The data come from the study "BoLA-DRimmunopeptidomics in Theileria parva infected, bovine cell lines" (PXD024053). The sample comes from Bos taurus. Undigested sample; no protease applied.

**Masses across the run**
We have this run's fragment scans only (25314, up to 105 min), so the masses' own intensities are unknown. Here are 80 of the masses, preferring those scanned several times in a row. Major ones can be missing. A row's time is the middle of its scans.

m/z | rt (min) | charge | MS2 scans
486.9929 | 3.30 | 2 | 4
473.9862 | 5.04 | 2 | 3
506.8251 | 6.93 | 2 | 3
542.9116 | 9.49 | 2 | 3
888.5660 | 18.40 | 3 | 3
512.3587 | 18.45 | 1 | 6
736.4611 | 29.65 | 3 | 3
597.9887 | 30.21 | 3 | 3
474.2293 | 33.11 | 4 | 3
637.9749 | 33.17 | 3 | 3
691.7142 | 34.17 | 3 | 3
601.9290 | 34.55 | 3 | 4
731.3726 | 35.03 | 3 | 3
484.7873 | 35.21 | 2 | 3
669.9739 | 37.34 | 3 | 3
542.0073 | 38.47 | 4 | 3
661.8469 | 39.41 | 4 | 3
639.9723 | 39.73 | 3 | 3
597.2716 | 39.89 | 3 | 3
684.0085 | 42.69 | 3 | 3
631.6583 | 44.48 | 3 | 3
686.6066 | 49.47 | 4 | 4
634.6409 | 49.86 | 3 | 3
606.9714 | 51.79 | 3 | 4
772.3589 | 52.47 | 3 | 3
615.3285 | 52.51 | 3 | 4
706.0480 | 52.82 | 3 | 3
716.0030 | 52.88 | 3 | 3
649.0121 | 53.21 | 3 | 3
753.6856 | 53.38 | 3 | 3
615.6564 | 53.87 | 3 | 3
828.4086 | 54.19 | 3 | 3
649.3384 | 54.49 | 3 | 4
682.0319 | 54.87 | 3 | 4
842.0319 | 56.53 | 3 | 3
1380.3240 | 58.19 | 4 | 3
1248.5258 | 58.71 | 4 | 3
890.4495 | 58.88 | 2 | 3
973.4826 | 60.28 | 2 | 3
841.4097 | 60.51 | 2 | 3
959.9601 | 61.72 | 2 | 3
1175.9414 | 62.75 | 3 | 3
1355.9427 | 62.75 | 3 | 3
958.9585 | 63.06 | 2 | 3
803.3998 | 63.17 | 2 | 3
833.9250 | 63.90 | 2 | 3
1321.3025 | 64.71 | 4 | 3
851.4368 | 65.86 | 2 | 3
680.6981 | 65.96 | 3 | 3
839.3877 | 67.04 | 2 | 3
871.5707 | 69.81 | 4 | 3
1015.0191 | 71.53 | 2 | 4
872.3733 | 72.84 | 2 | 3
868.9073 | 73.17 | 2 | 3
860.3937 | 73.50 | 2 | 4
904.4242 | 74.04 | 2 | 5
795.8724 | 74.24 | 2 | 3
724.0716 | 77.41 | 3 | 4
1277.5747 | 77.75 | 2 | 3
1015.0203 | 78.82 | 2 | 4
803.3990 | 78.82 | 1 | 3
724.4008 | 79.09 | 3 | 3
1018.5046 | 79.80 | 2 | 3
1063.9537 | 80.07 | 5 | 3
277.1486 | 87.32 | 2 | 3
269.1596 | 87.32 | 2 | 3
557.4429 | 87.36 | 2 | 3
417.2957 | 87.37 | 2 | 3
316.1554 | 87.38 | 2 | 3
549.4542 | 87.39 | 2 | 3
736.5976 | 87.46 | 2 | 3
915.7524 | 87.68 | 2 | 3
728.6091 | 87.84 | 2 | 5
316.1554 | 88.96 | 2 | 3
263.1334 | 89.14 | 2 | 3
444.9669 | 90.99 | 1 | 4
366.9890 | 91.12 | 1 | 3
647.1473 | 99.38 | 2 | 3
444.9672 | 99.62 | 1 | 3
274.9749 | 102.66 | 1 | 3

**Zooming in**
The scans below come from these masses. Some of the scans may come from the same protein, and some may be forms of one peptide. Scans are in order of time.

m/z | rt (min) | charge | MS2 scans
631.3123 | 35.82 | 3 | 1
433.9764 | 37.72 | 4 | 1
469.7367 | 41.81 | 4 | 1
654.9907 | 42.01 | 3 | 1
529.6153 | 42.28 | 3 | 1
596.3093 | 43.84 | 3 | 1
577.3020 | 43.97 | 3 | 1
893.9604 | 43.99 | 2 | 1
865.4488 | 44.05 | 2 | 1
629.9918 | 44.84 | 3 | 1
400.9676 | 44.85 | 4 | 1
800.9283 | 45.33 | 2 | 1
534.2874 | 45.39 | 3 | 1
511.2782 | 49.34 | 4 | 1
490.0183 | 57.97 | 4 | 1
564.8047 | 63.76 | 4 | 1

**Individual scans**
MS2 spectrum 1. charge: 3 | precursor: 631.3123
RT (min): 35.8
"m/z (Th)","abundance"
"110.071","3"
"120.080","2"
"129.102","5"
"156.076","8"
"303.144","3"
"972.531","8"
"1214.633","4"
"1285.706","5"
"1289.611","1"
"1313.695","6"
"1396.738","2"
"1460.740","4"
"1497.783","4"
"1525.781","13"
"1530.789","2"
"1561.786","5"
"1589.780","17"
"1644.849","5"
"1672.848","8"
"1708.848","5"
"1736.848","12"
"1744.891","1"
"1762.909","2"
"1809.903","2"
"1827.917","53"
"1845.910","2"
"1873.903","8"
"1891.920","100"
Interpretation: RRIFVGQDNGAVM(+15.99)EFH, probability 90%
Protein: WD repeat and FYVE domain-containing protein 1 (WDFY1, Q2KIY3)
Annotated peaks: 1891.920 parent; 1589.780 b14; 1525.781 b14-CH4SO; 1736.848 b15; 1672.848 b15-CH4SO; 972.531 b8; 156.076 y1; 1313.695 b12; 1561.786 a14; 1285.706 a12; 1708.848 a15; 1460.740 b13; 1214.633 b11; 110.071 H immonium; 303.144 y2; 120.080 F immonium; 1396.738 b13-CH4SO

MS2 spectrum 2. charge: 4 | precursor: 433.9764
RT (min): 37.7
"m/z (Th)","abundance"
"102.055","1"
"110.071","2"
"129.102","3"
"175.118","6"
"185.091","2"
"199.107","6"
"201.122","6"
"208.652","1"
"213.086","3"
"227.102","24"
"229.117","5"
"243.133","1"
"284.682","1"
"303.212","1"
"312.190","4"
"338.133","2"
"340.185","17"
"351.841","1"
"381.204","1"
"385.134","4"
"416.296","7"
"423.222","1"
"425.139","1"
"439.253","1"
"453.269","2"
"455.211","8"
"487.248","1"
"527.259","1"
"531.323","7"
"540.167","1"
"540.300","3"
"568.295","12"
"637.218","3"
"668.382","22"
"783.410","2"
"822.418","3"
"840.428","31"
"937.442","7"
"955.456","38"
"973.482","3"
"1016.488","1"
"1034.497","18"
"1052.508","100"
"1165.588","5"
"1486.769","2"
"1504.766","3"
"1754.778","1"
Interpretation: VEPEILPDGDHDLKR, probability 99%
Protein: Fructose-bisphosphate aldolase (ALDOA, A0ABI0NJ70)
Annotated peaks: 1052.508 y9; 955.456 y8; 840.428 y7; 227.102 int EP; 668.382 y5; 1034.497 y9-H2O; 340.185 int PEI; 568.295 b5; 455.211 b4; 531.323 y4; 937.442 y8-H2O; 416.296 y3; 175.118 y1; 201.122 a2; 199.107 int EP-CO; 1165.588 y10; 229.117 b2; 385.134 int PDGD; 822.418 y7-H2O; 637.218 int PDGDHD; 540.300 a5; 213.086 int PD; 1504.766 y13; 110.071 H immonium; 783.410 y6; 185.091 int PD-CO; 1486.769 y13-H2O; 453.269 int PEIL; 439.253 int ILPD; 208.652 y3++; 303.212 y2; 425.139 int DGDH; 102.055 E immonium; 243.133 int EI

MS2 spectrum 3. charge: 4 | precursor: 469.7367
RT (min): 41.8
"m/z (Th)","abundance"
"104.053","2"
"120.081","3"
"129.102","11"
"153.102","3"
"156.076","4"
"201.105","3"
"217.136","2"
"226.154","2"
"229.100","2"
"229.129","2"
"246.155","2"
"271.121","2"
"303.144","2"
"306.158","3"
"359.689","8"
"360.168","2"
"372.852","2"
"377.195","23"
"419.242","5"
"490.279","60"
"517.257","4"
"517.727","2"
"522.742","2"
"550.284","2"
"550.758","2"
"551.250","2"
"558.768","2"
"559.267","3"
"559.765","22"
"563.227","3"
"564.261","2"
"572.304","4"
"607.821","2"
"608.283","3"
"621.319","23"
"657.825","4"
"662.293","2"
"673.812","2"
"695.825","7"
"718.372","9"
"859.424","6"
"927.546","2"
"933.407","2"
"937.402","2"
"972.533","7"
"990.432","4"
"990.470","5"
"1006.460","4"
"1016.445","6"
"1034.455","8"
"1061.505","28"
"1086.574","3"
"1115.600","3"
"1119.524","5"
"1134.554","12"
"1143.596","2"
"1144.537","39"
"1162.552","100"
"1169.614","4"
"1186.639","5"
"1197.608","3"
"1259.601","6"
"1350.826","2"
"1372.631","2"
Against scan 1, this peptide measures about 16.00 Da lighter. Recurring here: that scan's b8, y1 and y2.
Interpretation: RRIFVGQDNGAVMEFH, probability 90%
Protein: WD repeat and FYVE domain-containing protein 1 (WDFY1, Q2KIY3)
Annotated peaks: 972.533 b8; 572.304 b10++; 156.076 y1; 1197.608 b11-NH3; 563.227 y4; 1086.574 b9; 120.081 F immonium; 1115.600 a10; 303.144 y2; 104.053 M immonium; 1143.596 b10; 662.293 y5; 607.821 b11++
Looks chimeric with: KPMSQMRMATPMLMRA (4+), giving 226.154 b2; 246.155 y2; 377.195 y3; 490.279 y4; 621.319 y5; 718.372 y6; 859.424 b7; 990.470 b8; 1061.505 b9; 1162.552 b10; 1259.601 b11

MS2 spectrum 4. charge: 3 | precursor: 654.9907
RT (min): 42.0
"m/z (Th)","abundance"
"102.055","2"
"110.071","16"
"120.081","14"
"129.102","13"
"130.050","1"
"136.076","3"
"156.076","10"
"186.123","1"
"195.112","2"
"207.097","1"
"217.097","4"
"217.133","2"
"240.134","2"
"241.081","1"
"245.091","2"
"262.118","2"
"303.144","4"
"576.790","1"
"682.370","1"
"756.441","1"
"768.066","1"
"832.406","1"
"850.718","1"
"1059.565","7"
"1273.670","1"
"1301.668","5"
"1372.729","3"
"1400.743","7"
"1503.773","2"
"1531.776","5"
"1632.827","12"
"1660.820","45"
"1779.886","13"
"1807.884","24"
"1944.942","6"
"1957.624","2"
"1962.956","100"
Compared with scan 3, this peptide measures about 87.03 Da heavier. Shared peaks include scan 3's y1 and y2. Moved by the same mass: scan 3's b8 to 1059.565 (b9 here).
Interpretation: SRRIFVGQDNGAVMEFH, probability 90%
Protein: WD repeat and FYVE domain-containing protein 1 (WDFY1, Q2KIY3)
Annotated peaks: 1962.956 parent; 1660.820 b15; 1807.884 b16; 110.071 H immonium; 120.081 F immonium; 1779.886 a16; 1632.827 a15; 156.076 y1; 1059.565 b9; 1400.743 b13; 1531.776 b14; 1301.668 b12; 303.144 y2; 1503.773 a14; 102.055 E immonium; 1273.670 a12

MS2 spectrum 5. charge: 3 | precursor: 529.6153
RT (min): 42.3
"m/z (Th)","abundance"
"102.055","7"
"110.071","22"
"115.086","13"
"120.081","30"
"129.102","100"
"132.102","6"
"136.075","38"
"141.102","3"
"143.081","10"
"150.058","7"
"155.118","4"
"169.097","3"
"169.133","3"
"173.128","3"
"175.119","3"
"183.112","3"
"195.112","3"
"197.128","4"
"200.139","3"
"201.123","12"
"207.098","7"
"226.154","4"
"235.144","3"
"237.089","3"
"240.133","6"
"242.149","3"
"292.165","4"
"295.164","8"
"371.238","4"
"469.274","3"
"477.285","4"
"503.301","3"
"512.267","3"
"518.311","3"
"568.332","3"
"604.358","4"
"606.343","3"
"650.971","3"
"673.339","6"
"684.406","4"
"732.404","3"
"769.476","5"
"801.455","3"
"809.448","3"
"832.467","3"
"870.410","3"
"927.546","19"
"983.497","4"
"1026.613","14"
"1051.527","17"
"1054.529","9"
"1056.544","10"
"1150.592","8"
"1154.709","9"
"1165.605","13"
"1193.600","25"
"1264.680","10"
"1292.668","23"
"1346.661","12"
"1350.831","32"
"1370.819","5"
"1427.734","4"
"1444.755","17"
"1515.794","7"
Interpretation: AAVYKALSDHHVYL, probability 99%
Protein: a variant or close relative of Fructose-bisphosphate aldolase (ALDOA, A0ABI0NJ70)
Annotated peaks: 136.075 Y immonium; 1193.600 b11; 1292.668 b12; 110.071 H immonium; 1444.755 y12; 115.086 a2; 1165.605 y10-NH3; 1264.680 a12; 1056.544 b10; 143.081 b2; 1054.529 y9; 295.164 y2; 1515.794 y13; 132.102 y1; 1427.734 y12-NH3; 983.497 y8; 242.149 b3; 870.410 y7

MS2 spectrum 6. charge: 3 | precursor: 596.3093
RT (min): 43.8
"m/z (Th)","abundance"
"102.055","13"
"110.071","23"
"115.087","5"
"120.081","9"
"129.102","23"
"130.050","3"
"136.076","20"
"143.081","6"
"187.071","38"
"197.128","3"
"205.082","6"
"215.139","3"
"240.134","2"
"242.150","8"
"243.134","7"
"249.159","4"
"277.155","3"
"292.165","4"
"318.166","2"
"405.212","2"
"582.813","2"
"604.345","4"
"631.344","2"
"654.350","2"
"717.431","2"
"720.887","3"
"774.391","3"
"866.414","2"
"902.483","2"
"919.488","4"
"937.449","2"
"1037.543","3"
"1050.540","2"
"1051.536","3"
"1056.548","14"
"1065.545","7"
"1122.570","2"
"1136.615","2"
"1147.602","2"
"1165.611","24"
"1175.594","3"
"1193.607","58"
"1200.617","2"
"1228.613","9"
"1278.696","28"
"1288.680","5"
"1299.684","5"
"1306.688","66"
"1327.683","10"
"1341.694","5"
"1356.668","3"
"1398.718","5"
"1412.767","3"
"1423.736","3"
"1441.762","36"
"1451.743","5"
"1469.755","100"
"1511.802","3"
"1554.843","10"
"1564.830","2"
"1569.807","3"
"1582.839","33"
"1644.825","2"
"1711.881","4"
Interpretation: AAVYKALSDHHIYLEG, probability 99%
Protein: Fructose-bisphosphate aldolase (ALDOA, A0ABI0NJ70)
Annotated peaks: 1469.755 b13; 1306.688 b12; 1193.607 b11; 187.071 y2-H2O; 1441.762 a13; 1582.839 b14; 1278.696 a12; 1165.611 a11; 110.071 H immonium; 136.076 Y immonium; 1056.548 b10; 102.055 E immonium; 1554.843 a14; 242.150 b3; 243.134 int LE; 143.081 b2; 205.082 y2; 115.087 a2; 1288.680 b12-H2O; 1451.743 b13-H2O; 1711.881 b15; 292.165 int YK; 249.159 int IY-CO; 919.488 b9; 604.345 b6; 1175.594 b11-H2O; 215.139 int LE-CO; 277.155 int IY; 318.166 y3; 717.431 b7; 1564.830 b14-H2O; 405.212 b4; 1644.825 y14

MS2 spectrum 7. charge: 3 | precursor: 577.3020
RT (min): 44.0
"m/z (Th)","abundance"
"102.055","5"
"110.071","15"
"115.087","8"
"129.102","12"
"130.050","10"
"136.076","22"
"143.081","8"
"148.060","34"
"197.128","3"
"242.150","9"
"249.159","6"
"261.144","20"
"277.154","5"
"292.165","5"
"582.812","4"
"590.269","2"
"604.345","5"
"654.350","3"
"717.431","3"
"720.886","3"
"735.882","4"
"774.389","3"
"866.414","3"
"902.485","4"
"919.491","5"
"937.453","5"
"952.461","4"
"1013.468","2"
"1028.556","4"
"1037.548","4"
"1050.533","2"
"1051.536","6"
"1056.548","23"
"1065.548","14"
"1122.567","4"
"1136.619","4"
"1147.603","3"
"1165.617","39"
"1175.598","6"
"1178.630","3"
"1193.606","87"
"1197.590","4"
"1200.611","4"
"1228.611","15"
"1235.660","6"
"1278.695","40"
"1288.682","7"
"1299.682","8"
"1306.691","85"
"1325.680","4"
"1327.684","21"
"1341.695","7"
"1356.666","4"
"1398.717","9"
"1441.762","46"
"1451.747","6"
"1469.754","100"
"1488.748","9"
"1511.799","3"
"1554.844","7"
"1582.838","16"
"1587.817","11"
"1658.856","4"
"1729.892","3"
Against scan 6, this peptide measures about 57.02 Da lighter. The peaks in common include scan 6's b6, b7, b9, b10, b11, b12, b13 and b14. Moved by the same mass: that scan's y2 to 148.060 (y1 here), y3 to 261.144 (y2 here), y14 to 1587.817 (y13 here).
Interpretation: AAVYKALSDHHIYLE, probability 99%
Protein: Fructose-bisphosphate aldolase (ALDOA, A0ABI0NJ70)
Annotated peaks: 1469.754 b13; 1193.606 b11; 1306.691 b12; 1441.762 a13; 1278.695 a12; 1165.617 a11; 148.060 y1; 1056.548 b10; 136.076 Y immonium; 261.144 y2; 1582.838 b14; 110.071 H immonium; 1587.817 y13; 130.050 y1-H2O; 242.150 b3; 1488.748 y12; 143.081 b2; 115.087 a2; 1554.844 a14; 1288.682 b12-H2O; 249.159 int IY-CO; 1175.598 b11-H2O; 1451.747 b13-H2O; 919.491 b9; 102.055 E immonium; 277.154 int IY; 292.165 int YK; 604.345 b6; 1658.856 y14; 1325.680 y11; 1197.590 y10; 1028.556 a10; 1729.892 parent; 717.431 b7; 1013.468 y8

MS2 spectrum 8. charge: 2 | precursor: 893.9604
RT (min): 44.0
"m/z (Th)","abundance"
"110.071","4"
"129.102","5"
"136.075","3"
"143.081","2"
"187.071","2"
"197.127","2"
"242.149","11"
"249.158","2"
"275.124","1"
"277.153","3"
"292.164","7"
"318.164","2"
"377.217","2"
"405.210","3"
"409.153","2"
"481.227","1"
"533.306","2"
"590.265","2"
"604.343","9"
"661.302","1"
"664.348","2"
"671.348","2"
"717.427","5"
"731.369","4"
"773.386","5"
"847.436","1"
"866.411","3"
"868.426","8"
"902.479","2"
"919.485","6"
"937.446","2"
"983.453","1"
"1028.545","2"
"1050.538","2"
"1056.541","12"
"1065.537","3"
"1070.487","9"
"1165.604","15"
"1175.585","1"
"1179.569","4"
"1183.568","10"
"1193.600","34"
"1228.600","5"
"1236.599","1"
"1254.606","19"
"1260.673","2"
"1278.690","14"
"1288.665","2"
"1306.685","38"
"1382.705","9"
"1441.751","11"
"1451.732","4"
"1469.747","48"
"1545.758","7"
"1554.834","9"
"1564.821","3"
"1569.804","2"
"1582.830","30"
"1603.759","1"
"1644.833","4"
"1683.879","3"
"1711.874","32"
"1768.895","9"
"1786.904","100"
The same neutral mass as scan 6, at another charge and at about the same time. Shared peaks include scan 6's b10, b11, b12, b13, b14, b15, y3 and y14.
Interpretation: AAVYKALSDHHIYLEG, probability 99%
Protein: Fructose-bisphosphate aldolase (ALDOA, A0ABI0NJ70)
Annotated peaks: 1786.904 parent; 1469.747 b13; 1306.685 b12; 1193.600 b11; 1711.874 b15; 1582.830 b14; 1254.606 y11; 1165.604 a11; 1278.690 a12; 1056.541 b10; 242.149 b3; 1441.751 a13; 1183.568 y10; 1070.487 y9; 1382.705 y12; 604.343 b6; 1554.834 a14; 868.426 y7; 1545.758 y13; 292.164 int YK; 919.485 b9; 773.386 y13++; 717.427 b7; 731.369 y6; 110.071 H immonium; 1644.833 y14; 1451.732 b13-H2O; 277.153 int IY; 136.075 Y immonium; 1564.821 b14-H2O; 405.210 b4; 1683.879 a15; 377.217 a4; 249.158 int IY-CO; 1288.665 b12-H2O; 318.164 y3; 187.071 y2-H2O; 143.081 b2; 1028.545 a10; 533.306 b5; 983.453 y8; 847.436 b15-H2O++; 1236.599 y11-H2O; 1175.585 b11-H2O; 481.227 y4; 275.124 int HH

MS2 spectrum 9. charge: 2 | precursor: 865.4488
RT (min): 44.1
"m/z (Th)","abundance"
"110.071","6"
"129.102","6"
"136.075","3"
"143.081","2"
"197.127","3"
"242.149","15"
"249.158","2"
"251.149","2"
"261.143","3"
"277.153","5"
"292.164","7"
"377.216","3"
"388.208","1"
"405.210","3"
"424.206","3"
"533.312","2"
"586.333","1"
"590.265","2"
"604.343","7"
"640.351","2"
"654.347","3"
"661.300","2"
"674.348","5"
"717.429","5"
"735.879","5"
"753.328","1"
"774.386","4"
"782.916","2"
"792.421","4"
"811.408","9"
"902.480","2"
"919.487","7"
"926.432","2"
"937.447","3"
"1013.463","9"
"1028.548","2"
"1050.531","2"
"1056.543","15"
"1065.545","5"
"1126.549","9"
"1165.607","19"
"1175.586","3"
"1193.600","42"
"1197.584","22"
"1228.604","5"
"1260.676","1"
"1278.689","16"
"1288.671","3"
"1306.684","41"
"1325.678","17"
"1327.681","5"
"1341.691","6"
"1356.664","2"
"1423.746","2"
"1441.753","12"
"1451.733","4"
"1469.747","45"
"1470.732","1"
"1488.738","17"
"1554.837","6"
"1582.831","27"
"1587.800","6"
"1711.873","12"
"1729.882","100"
The same neutral mass as scan 7, at another charge and at about the same time. Recurring here: scan 7's b13, b14, y2, y8, y10, y11, y12 and y13.
Interpretation: AAVYKALSDHHIYLE, probability 99%
Protein: Fructose-bisphosphate aldolase (ALDOA, A0ABI0NJ70)
Annotated peaks: 1729.882 parent; 1469.747 b13; 1193.600 b11; 1306.684 b12; 1582.831 b14; 1197.584 y10; 1165.607 a11; 1488.738 y12; 1325.678 y11; 1278.689 a12; 1056.543 b10; 242.149 b3; 1441.753 a13; 1126.549 y9; 1013.463 y8; 811.408 y6; 919.487 b9; 604.343 b6; 292.164 int YK; 110.071 H immonium; 1554.837 a14; 1587.800 y13; 717.429 b7; 277.153 int IY; 674.348 y5; 1451.733 b13-H2O; 136.075 Y immonium; 1175.586 b11-H2O; 1288.671 b12-H2O; 405.210 b4; 424.206 y3; 261.143 y2; 377.216 a4; 143.081 b2; 249.158 int IY-CO; 1028.548 a10; 926.432 y7; 782.916 b14-H2O++; 251.149 int HI; 586.333 b6-H2O; 1470.732 y12-H2O; 388.208 int HHI

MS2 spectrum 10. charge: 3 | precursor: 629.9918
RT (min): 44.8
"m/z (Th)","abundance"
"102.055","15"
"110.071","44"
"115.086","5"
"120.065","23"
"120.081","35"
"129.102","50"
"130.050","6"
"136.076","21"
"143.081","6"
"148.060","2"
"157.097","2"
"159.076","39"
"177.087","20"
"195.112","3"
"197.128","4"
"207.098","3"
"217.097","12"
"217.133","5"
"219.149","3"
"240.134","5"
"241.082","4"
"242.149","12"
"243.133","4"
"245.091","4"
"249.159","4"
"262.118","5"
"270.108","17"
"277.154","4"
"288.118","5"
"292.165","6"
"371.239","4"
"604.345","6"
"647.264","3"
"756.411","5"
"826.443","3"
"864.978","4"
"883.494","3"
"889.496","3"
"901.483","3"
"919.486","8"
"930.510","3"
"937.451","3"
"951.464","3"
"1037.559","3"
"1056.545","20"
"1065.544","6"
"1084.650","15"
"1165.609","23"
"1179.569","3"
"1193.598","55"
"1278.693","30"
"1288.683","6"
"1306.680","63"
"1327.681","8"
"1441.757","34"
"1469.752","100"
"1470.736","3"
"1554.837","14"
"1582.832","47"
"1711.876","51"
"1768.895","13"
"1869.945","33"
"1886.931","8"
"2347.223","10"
Compared with scan 8, the neutral mass is about 101.05 Da heavier. Shared peaks include scan 8's b6, b9, b10, b11, b12, b13, b14 and b15.
Interpretation: AAVYKALSDHHIYLEGT, probability 99%
Protein: Fructose-bisphosphate aldolase (ALDOA, A0ABI0NJ70)
Annotated peaks: 1469.752 b13; 1306.680 b12; 1193.598 b11; 1711.876 b15; 1582.832 b14; 110.071 H immonium; 159.076 y2-H2O; 1441.757 a13; 1278.693 a12; 120.065 y1; 1165.609 a11; 136.076 Y immonium; 177.087 y2; 1056.545 b10; 102.055 y1-H2O; 1554.837 a14; 1768.895 b16; 242.149 b3; 919.486 b9; 604.345 b6; 292.165 int YK; 1288.683 b12-H2O; 143.081 b2; 288.118 y3-H2O; 115.086 a2; 249.159 int IY-CO; 277.154 int IY; 243.133 int LE; 951.464 y8-H2O; 901.483 b9-H2O

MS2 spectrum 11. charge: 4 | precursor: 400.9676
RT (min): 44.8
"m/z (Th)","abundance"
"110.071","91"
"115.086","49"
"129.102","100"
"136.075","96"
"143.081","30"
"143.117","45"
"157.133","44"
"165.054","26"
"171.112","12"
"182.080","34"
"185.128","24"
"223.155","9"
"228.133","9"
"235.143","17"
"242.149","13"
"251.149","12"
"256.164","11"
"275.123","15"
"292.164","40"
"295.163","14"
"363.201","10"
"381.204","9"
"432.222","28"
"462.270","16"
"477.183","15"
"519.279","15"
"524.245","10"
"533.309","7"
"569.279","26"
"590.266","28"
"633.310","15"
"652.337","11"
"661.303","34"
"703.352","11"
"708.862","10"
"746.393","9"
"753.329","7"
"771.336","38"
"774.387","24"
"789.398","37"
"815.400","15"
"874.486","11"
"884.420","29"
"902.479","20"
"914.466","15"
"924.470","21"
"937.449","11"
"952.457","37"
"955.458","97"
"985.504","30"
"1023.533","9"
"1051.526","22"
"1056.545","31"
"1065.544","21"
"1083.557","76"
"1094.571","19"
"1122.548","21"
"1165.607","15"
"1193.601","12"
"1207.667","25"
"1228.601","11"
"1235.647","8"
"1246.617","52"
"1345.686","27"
Interpretation: LAAVYKALSDHHIY, probability 99%
Protein: Fructose-bisphosphate aldolase (ALDOA, A0ABI0NJ70)
Annotated peaks: 955.458 y8; 136.075 Y immonium; 110.071 H immonium; 1083.557 y9; 1246.617 y10; 115.086 int AA-CO; 143.117 int AV-CO; 157.133 a2; 292.164 int YK; 771.336 y6; 182.080 y1; 143.081 int AA; 884.420 y7; 432.222 y3; 1345.686 y11; 569.279 y4; 185.128 b2; 1065.544 y9-H2O; 462.270 int AVYK; 477.183 int SDHH; 275.123 int HH; 295.163 y2; 242.149 int AAV; 251.149 int HI; 171.112 int AV; 256.164 b3; 1228.601 y10-H2O; 937.449 y8-H2O; 363.201 int YKA; 708.862 y12++; 223.155 int HI-CO; 753.329 y6-H2O

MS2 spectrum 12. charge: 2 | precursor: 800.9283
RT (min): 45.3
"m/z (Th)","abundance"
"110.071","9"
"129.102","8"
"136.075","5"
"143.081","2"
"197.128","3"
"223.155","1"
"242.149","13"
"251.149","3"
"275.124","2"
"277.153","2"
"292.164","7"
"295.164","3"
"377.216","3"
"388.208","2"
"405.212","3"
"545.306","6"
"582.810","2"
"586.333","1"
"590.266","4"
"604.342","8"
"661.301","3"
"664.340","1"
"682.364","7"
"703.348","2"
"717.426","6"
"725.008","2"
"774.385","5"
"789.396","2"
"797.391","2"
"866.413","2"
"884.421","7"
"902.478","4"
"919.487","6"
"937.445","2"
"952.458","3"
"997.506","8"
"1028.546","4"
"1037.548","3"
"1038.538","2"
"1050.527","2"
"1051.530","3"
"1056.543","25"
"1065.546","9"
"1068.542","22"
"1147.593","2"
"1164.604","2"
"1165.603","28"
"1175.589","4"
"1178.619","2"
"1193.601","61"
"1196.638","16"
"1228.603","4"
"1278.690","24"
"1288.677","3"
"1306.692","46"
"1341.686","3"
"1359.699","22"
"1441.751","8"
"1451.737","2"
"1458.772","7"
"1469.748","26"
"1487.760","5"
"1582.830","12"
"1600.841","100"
Against scan 9, this peptide measures about 129.04 Da lighter. Shared peaks include scan 9's b4, b6, b7, b9, b10, b11, b12 and b13. Moved by the same mass: that scan's y3 to 295.164 (y2 here), y5 to 545.306 (y4 here), y6 to 682.364 (y5 here), y7 to 797.391 (y6 here), y8 to 884.421 (y7 here).
Interpretation: AAVYKALSDHHIYL, probability 99%
Protein: Fructose-bisphosphate aldolase (ALDOA, A0ABI0NJ70)
Annotated peaks: 1600.841 parent; 1193.601 b11; 1306.692 b12; 1165.603 a11; 1469.748 b13; 1056.543 b10; 1278.690 a12; 1068.542 y9; 1359.699 y11; 1196.638 y10; 242.149 b3; 110.071 H immonium; 997.506 y8; 604.342 b6; 1441.751 y12-NH3; 682.364 y5; 292.164 int YK; 884.421 y7; 1458.772 y12; 919.487 b9; 545.306 y4; 717.426 b7; 136.075 Y immonium; 1028.546 a10; 1175.589 b11-H2O; 1288.677 b12-H2O; 295.164 y2; 405.212 b4; 377.216 a4; 1341.686 y11-H2O; 251.149 int HI; 143.081 b2; 1451.737 b13-H2O; 275.124 int HH; 866.413 y7-H2O; 277.153 y2-H2O; 1050.527 y9-H2O; 1038.538 b10-H2O; 388.208 int HHI; 1178.619 y10-H2O; 797.391 y6; 586.333 b6-H2O; 223.155 int HI-CO

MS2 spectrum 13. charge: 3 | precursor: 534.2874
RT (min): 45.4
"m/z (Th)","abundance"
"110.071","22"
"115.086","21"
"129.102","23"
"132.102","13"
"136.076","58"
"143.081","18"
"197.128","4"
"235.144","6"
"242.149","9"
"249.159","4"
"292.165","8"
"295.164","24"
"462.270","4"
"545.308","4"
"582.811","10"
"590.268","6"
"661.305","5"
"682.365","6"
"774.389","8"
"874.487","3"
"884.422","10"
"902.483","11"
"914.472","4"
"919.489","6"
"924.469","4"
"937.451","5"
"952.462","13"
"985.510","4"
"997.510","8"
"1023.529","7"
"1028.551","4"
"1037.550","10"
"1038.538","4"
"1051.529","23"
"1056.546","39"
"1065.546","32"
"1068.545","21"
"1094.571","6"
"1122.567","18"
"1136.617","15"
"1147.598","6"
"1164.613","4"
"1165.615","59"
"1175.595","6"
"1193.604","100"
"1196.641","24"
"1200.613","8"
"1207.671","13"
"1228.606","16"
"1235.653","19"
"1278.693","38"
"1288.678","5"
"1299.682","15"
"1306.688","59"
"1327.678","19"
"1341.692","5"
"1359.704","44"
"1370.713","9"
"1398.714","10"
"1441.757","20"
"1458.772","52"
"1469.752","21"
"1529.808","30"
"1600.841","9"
The same neutral mass as scan 12, in a different charge state and at about the same time. Recurring here: scan 12's y4, y5, y7, y8, y9, y10, y11 and y12.
Interpretation: AAVYKALSDHHIYL, probability 99%
Protein: Fructose-bisphosphate aldolase (ALDOA, A0ABI0NJ70)
Annotated peaks: 1193.604 b11; 1165.615 a11; 1306.688 b12; 136.076 Y immonium; 1458.772 y12; 1359.704 y11; 1056.546 b10; 1278.693 a12; 1529.808 y13; 295.164 y2; 1196.641 y10; 110.071 H immonium; 1469.752 b13; 115.086 a2; 1068.545 y9; 1441.757 y12-NH3; 143.081 b2; 132.102 y1; 884.422 y7; 1600.841 parent; 242.149 b3; 997.510 y8; 292.165 int YK; 1175.595 b11-H2O; 682.365 y5; 919.489 b9; 1288.678 b12-H2O; 1341.692 y11-H2O; 462.270 int AVYK; 1028.551 a10; 545.308 y4; 1038.538 b10-H2O

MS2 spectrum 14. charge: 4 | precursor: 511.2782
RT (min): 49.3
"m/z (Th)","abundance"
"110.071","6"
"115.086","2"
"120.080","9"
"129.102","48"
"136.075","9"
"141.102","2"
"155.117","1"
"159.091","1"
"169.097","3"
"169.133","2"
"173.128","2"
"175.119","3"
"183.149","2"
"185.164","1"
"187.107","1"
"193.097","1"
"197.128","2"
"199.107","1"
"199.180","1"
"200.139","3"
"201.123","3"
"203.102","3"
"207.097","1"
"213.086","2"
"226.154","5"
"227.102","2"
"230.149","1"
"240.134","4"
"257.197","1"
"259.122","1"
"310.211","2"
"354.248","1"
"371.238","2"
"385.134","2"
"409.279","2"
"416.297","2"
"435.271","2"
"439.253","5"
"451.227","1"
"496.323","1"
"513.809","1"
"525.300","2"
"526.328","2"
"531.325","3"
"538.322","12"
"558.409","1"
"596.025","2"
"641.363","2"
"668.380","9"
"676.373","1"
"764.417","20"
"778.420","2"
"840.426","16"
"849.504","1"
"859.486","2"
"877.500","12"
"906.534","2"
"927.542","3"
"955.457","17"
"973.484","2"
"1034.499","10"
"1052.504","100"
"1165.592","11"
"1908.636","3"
Against scan 2, this peptide measures about 309.21 Da heavier. Recurring here: that scan's y1, y3, y4, y5, y7, y8, y9 and y10. Shifted by that mass: scan 2's b2 to 538.322 (b5 here), b4 to 764.417 (b7 here), b5 to 877.500 (b8 here).
Interpretation: VPIVEPEILPDGDHDLKR, probability 99%
Protein: Fructose-bisphosphate aldolase (ALDOA, A0ABI0NJ70)
Annotated peaks: 1052.504 y9; 764.417 b7; 955.457 y8; 840.426 y7; 877.500 b8; 538.322 b5; 1165.592 y10; 1034.499 y9-H2O; 668.380 y5; 110.071 H immonium; 439.253 int PIVE; 175.119 y1; 531.325 y4; 200.139 y3-NH3++; 416.297 y3; 310.211 b3; 409.279 b4; 385.134 int PDGD; 227.102 int EP; 859.486 b8-H2O; 197.128 b2; 169.133 a2; 213.086 int PD; 849.504 a8; 199.107 int EP-CO

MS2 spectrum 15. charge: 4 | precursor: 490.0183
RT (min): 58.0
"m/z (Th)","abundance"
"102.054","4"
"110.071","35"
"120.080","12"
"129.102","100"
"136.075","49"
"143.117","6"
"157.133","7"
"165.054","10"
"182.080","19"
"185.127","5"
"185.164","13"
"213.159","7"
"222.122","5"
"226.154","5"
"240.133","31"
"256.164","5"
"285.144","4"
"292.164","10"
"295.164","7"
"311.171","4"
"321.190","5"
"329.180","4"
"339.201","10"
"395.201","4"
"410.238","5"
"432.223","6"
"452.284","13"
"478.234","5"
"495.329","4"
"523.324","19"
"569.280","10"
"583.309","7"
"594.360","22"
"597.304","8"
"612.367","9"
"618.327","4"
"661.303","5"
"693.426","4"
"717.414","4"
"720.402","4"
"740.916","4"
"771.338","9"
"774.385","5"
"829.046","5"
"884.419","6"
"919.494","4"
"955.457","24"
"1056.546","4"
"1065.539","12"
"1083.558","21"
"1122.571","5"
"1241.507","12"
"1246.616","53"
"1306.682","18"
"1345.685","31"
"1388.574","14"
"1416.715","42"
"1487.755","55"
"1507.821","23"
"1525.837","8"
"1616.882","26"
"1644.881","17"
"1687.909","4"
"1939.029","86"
Against scan 11, the neutral mass is about 356.20 Da heavier. Recurring here: that scan's y3, y4, y6, y7, y8, y9, y10 and y11. Shifted by that mass: that scan's b3 to 612.367 (b6 here).
Interpretation: EKVLAAVYKALSDHHIY, probability 99%
Protein: Fructose-bisphosphate aldolase (ALDOA, A0ABI0NJ70)
Annotated peaks: 1487.755 y13; 1246.616 y10; 136.075 Y immonium; 1416.715 y12; 110.071 H immonium; 240.133 b2-H2O; 1345.685 y11; 955.457 y8; 1507.821 b14-H2O; 594.360 b6-H2O; 1083.558 y9; 182.080 y1; 523.324 b5-H2O; 1644.881 b15-H2O; 185.164 int VL-CO; 452.284 b4-H2O; 1065.539 y9-H2O; 339.201 b3-H2O; 569.280 y4; 292.164 int YK; 771.338 y6; 612.367 b6; 1525.837 b14; 157.133 int LA-CO; 213.159 int VL; 295.164 y2; 432.223 y3; 884.419 y7; 185.127 int LA; 478.234 y8++; 256.164 int LAA; 693.426 b7-H2O; 285.144 y4++; 102.054 a1

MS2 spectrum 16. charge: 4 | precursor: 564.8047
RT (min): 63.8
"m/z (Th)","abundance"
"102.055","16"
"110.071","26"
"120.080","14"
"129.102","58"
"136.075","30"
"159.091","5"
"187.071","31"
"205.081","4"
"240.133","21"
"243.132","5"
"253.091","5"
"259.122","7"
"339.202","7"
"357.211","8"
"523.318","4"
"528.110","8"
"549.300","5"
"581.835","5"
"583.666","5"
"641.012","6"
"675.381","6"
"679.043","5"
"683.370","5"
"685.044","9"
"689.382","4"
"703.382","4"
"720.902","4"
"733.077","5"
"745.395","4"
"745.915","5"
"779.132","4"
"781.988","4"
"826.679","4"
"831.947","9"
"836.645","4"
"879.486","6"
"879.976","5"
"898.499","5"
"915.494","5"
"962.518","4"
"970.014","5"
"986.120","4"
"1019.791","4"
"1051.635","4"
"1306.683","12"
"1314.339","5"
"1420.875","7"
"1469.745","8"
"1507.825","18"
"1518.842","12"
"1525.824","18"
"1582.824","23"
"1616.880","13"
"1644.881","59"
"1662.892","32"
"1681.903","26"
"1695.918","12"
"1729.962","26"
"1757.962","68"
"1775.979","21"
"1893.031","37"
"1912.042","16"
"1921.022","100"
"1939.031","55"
Against scan 8, this peptide measures about 469.28 Da heavier. Shifted by that mass: that scan's b10 to 1525.824 (b14 here), b11 to 1662.892 (b15 here), b12 to 1775.979 (b16 here), b13 to 1939.031 (b17 here).
Interpretation: EKVLAAVYKALSDHHIYLEG, probability 90%
Protein: Fructose-bisphosphate aldolase (ALDOA, A0ABI0NJ70)
Annotated peaks: 1921.022 b17-H2O; 1757.962 b16-H2O; 1644.881 b15-H2O; 1939.031 b17; 1662.892 b15; 187.071 y2-H2O; 136.075 Y immonium; 110.071 H immonium; 1775.979 b16; 240.133 b2-H2O; 1525.824 b14; 1507.825 b14-H2O; 102.055 a1; 831.947 b15++; 357.211 b3; 339.202 b3-H2O; 879.486 b16-H2O++; 879.976 b16-NH3++; 253.091 int DH; 243.132 int LE; 970.014 b17++; 205.081 y2; 523.318 b5-H2O

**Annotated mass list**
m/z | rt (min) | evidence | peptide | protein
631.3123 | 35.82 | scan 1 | RRIFVGQDNGAVM(+15.99)EFH | WDFY1
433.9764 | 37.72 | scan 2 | VEPEILPDGDHDLKR | ALDOA
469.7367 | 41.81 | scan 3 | RRIFVGQDNGAVMEFH | WDFY1
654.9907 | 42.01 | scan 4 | SRRIFVGQDNGAVMEFH | WDFY1
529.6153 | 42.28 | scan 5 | AAVYKALSDHHVYL | a variant or close relative of ALDOA
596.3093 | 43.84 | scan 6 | AAVYKALSDHHIYLEG | ALDOA
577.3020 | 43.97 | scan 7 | AAVYKALSDHHIYLE | ALDOA
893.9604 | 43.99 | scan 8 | AAVYKALSDHHIYLEG | ALDOA
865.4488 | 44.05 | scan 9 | AAVYKALSDHHIYLE | ALDOA
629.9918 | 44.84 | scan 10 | AAVYKALSDHHIYLEGT | ALDOA
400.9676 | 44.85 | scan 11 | LAAVYKALSDHHIY | ALDOA
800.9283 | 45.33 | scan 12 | AAVYKALSDHHIYL | ALDOA
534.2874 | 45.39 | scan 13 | AAVYKALSDHHIYL | ALDOA
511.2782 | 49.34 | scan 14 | VPIVEPEILPDGDHDLKR | ALDOA
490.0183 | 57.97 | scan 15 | EKVLAAVYKALSDHHIY | ALDOA
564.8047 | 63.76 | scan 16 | EKVLAAVYKALSDHHIYLEG | ALDOA

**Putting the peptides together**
- Scans 1, 3 and 4: 2 peptides of WD repeat and FYVE domain-containing protein 1 (WDFY1, Q2KIY3). These scans cover residues 80-96 of its 410 residues.
- Scans 2, 5, 6, 7, 8, 9, 10, 11, 12, 13, 14, 15 and 16: 10 peptides of Fructose-bisphosphate aldolase (ALDOA, A0ABI0NJ70) or of its close relatives.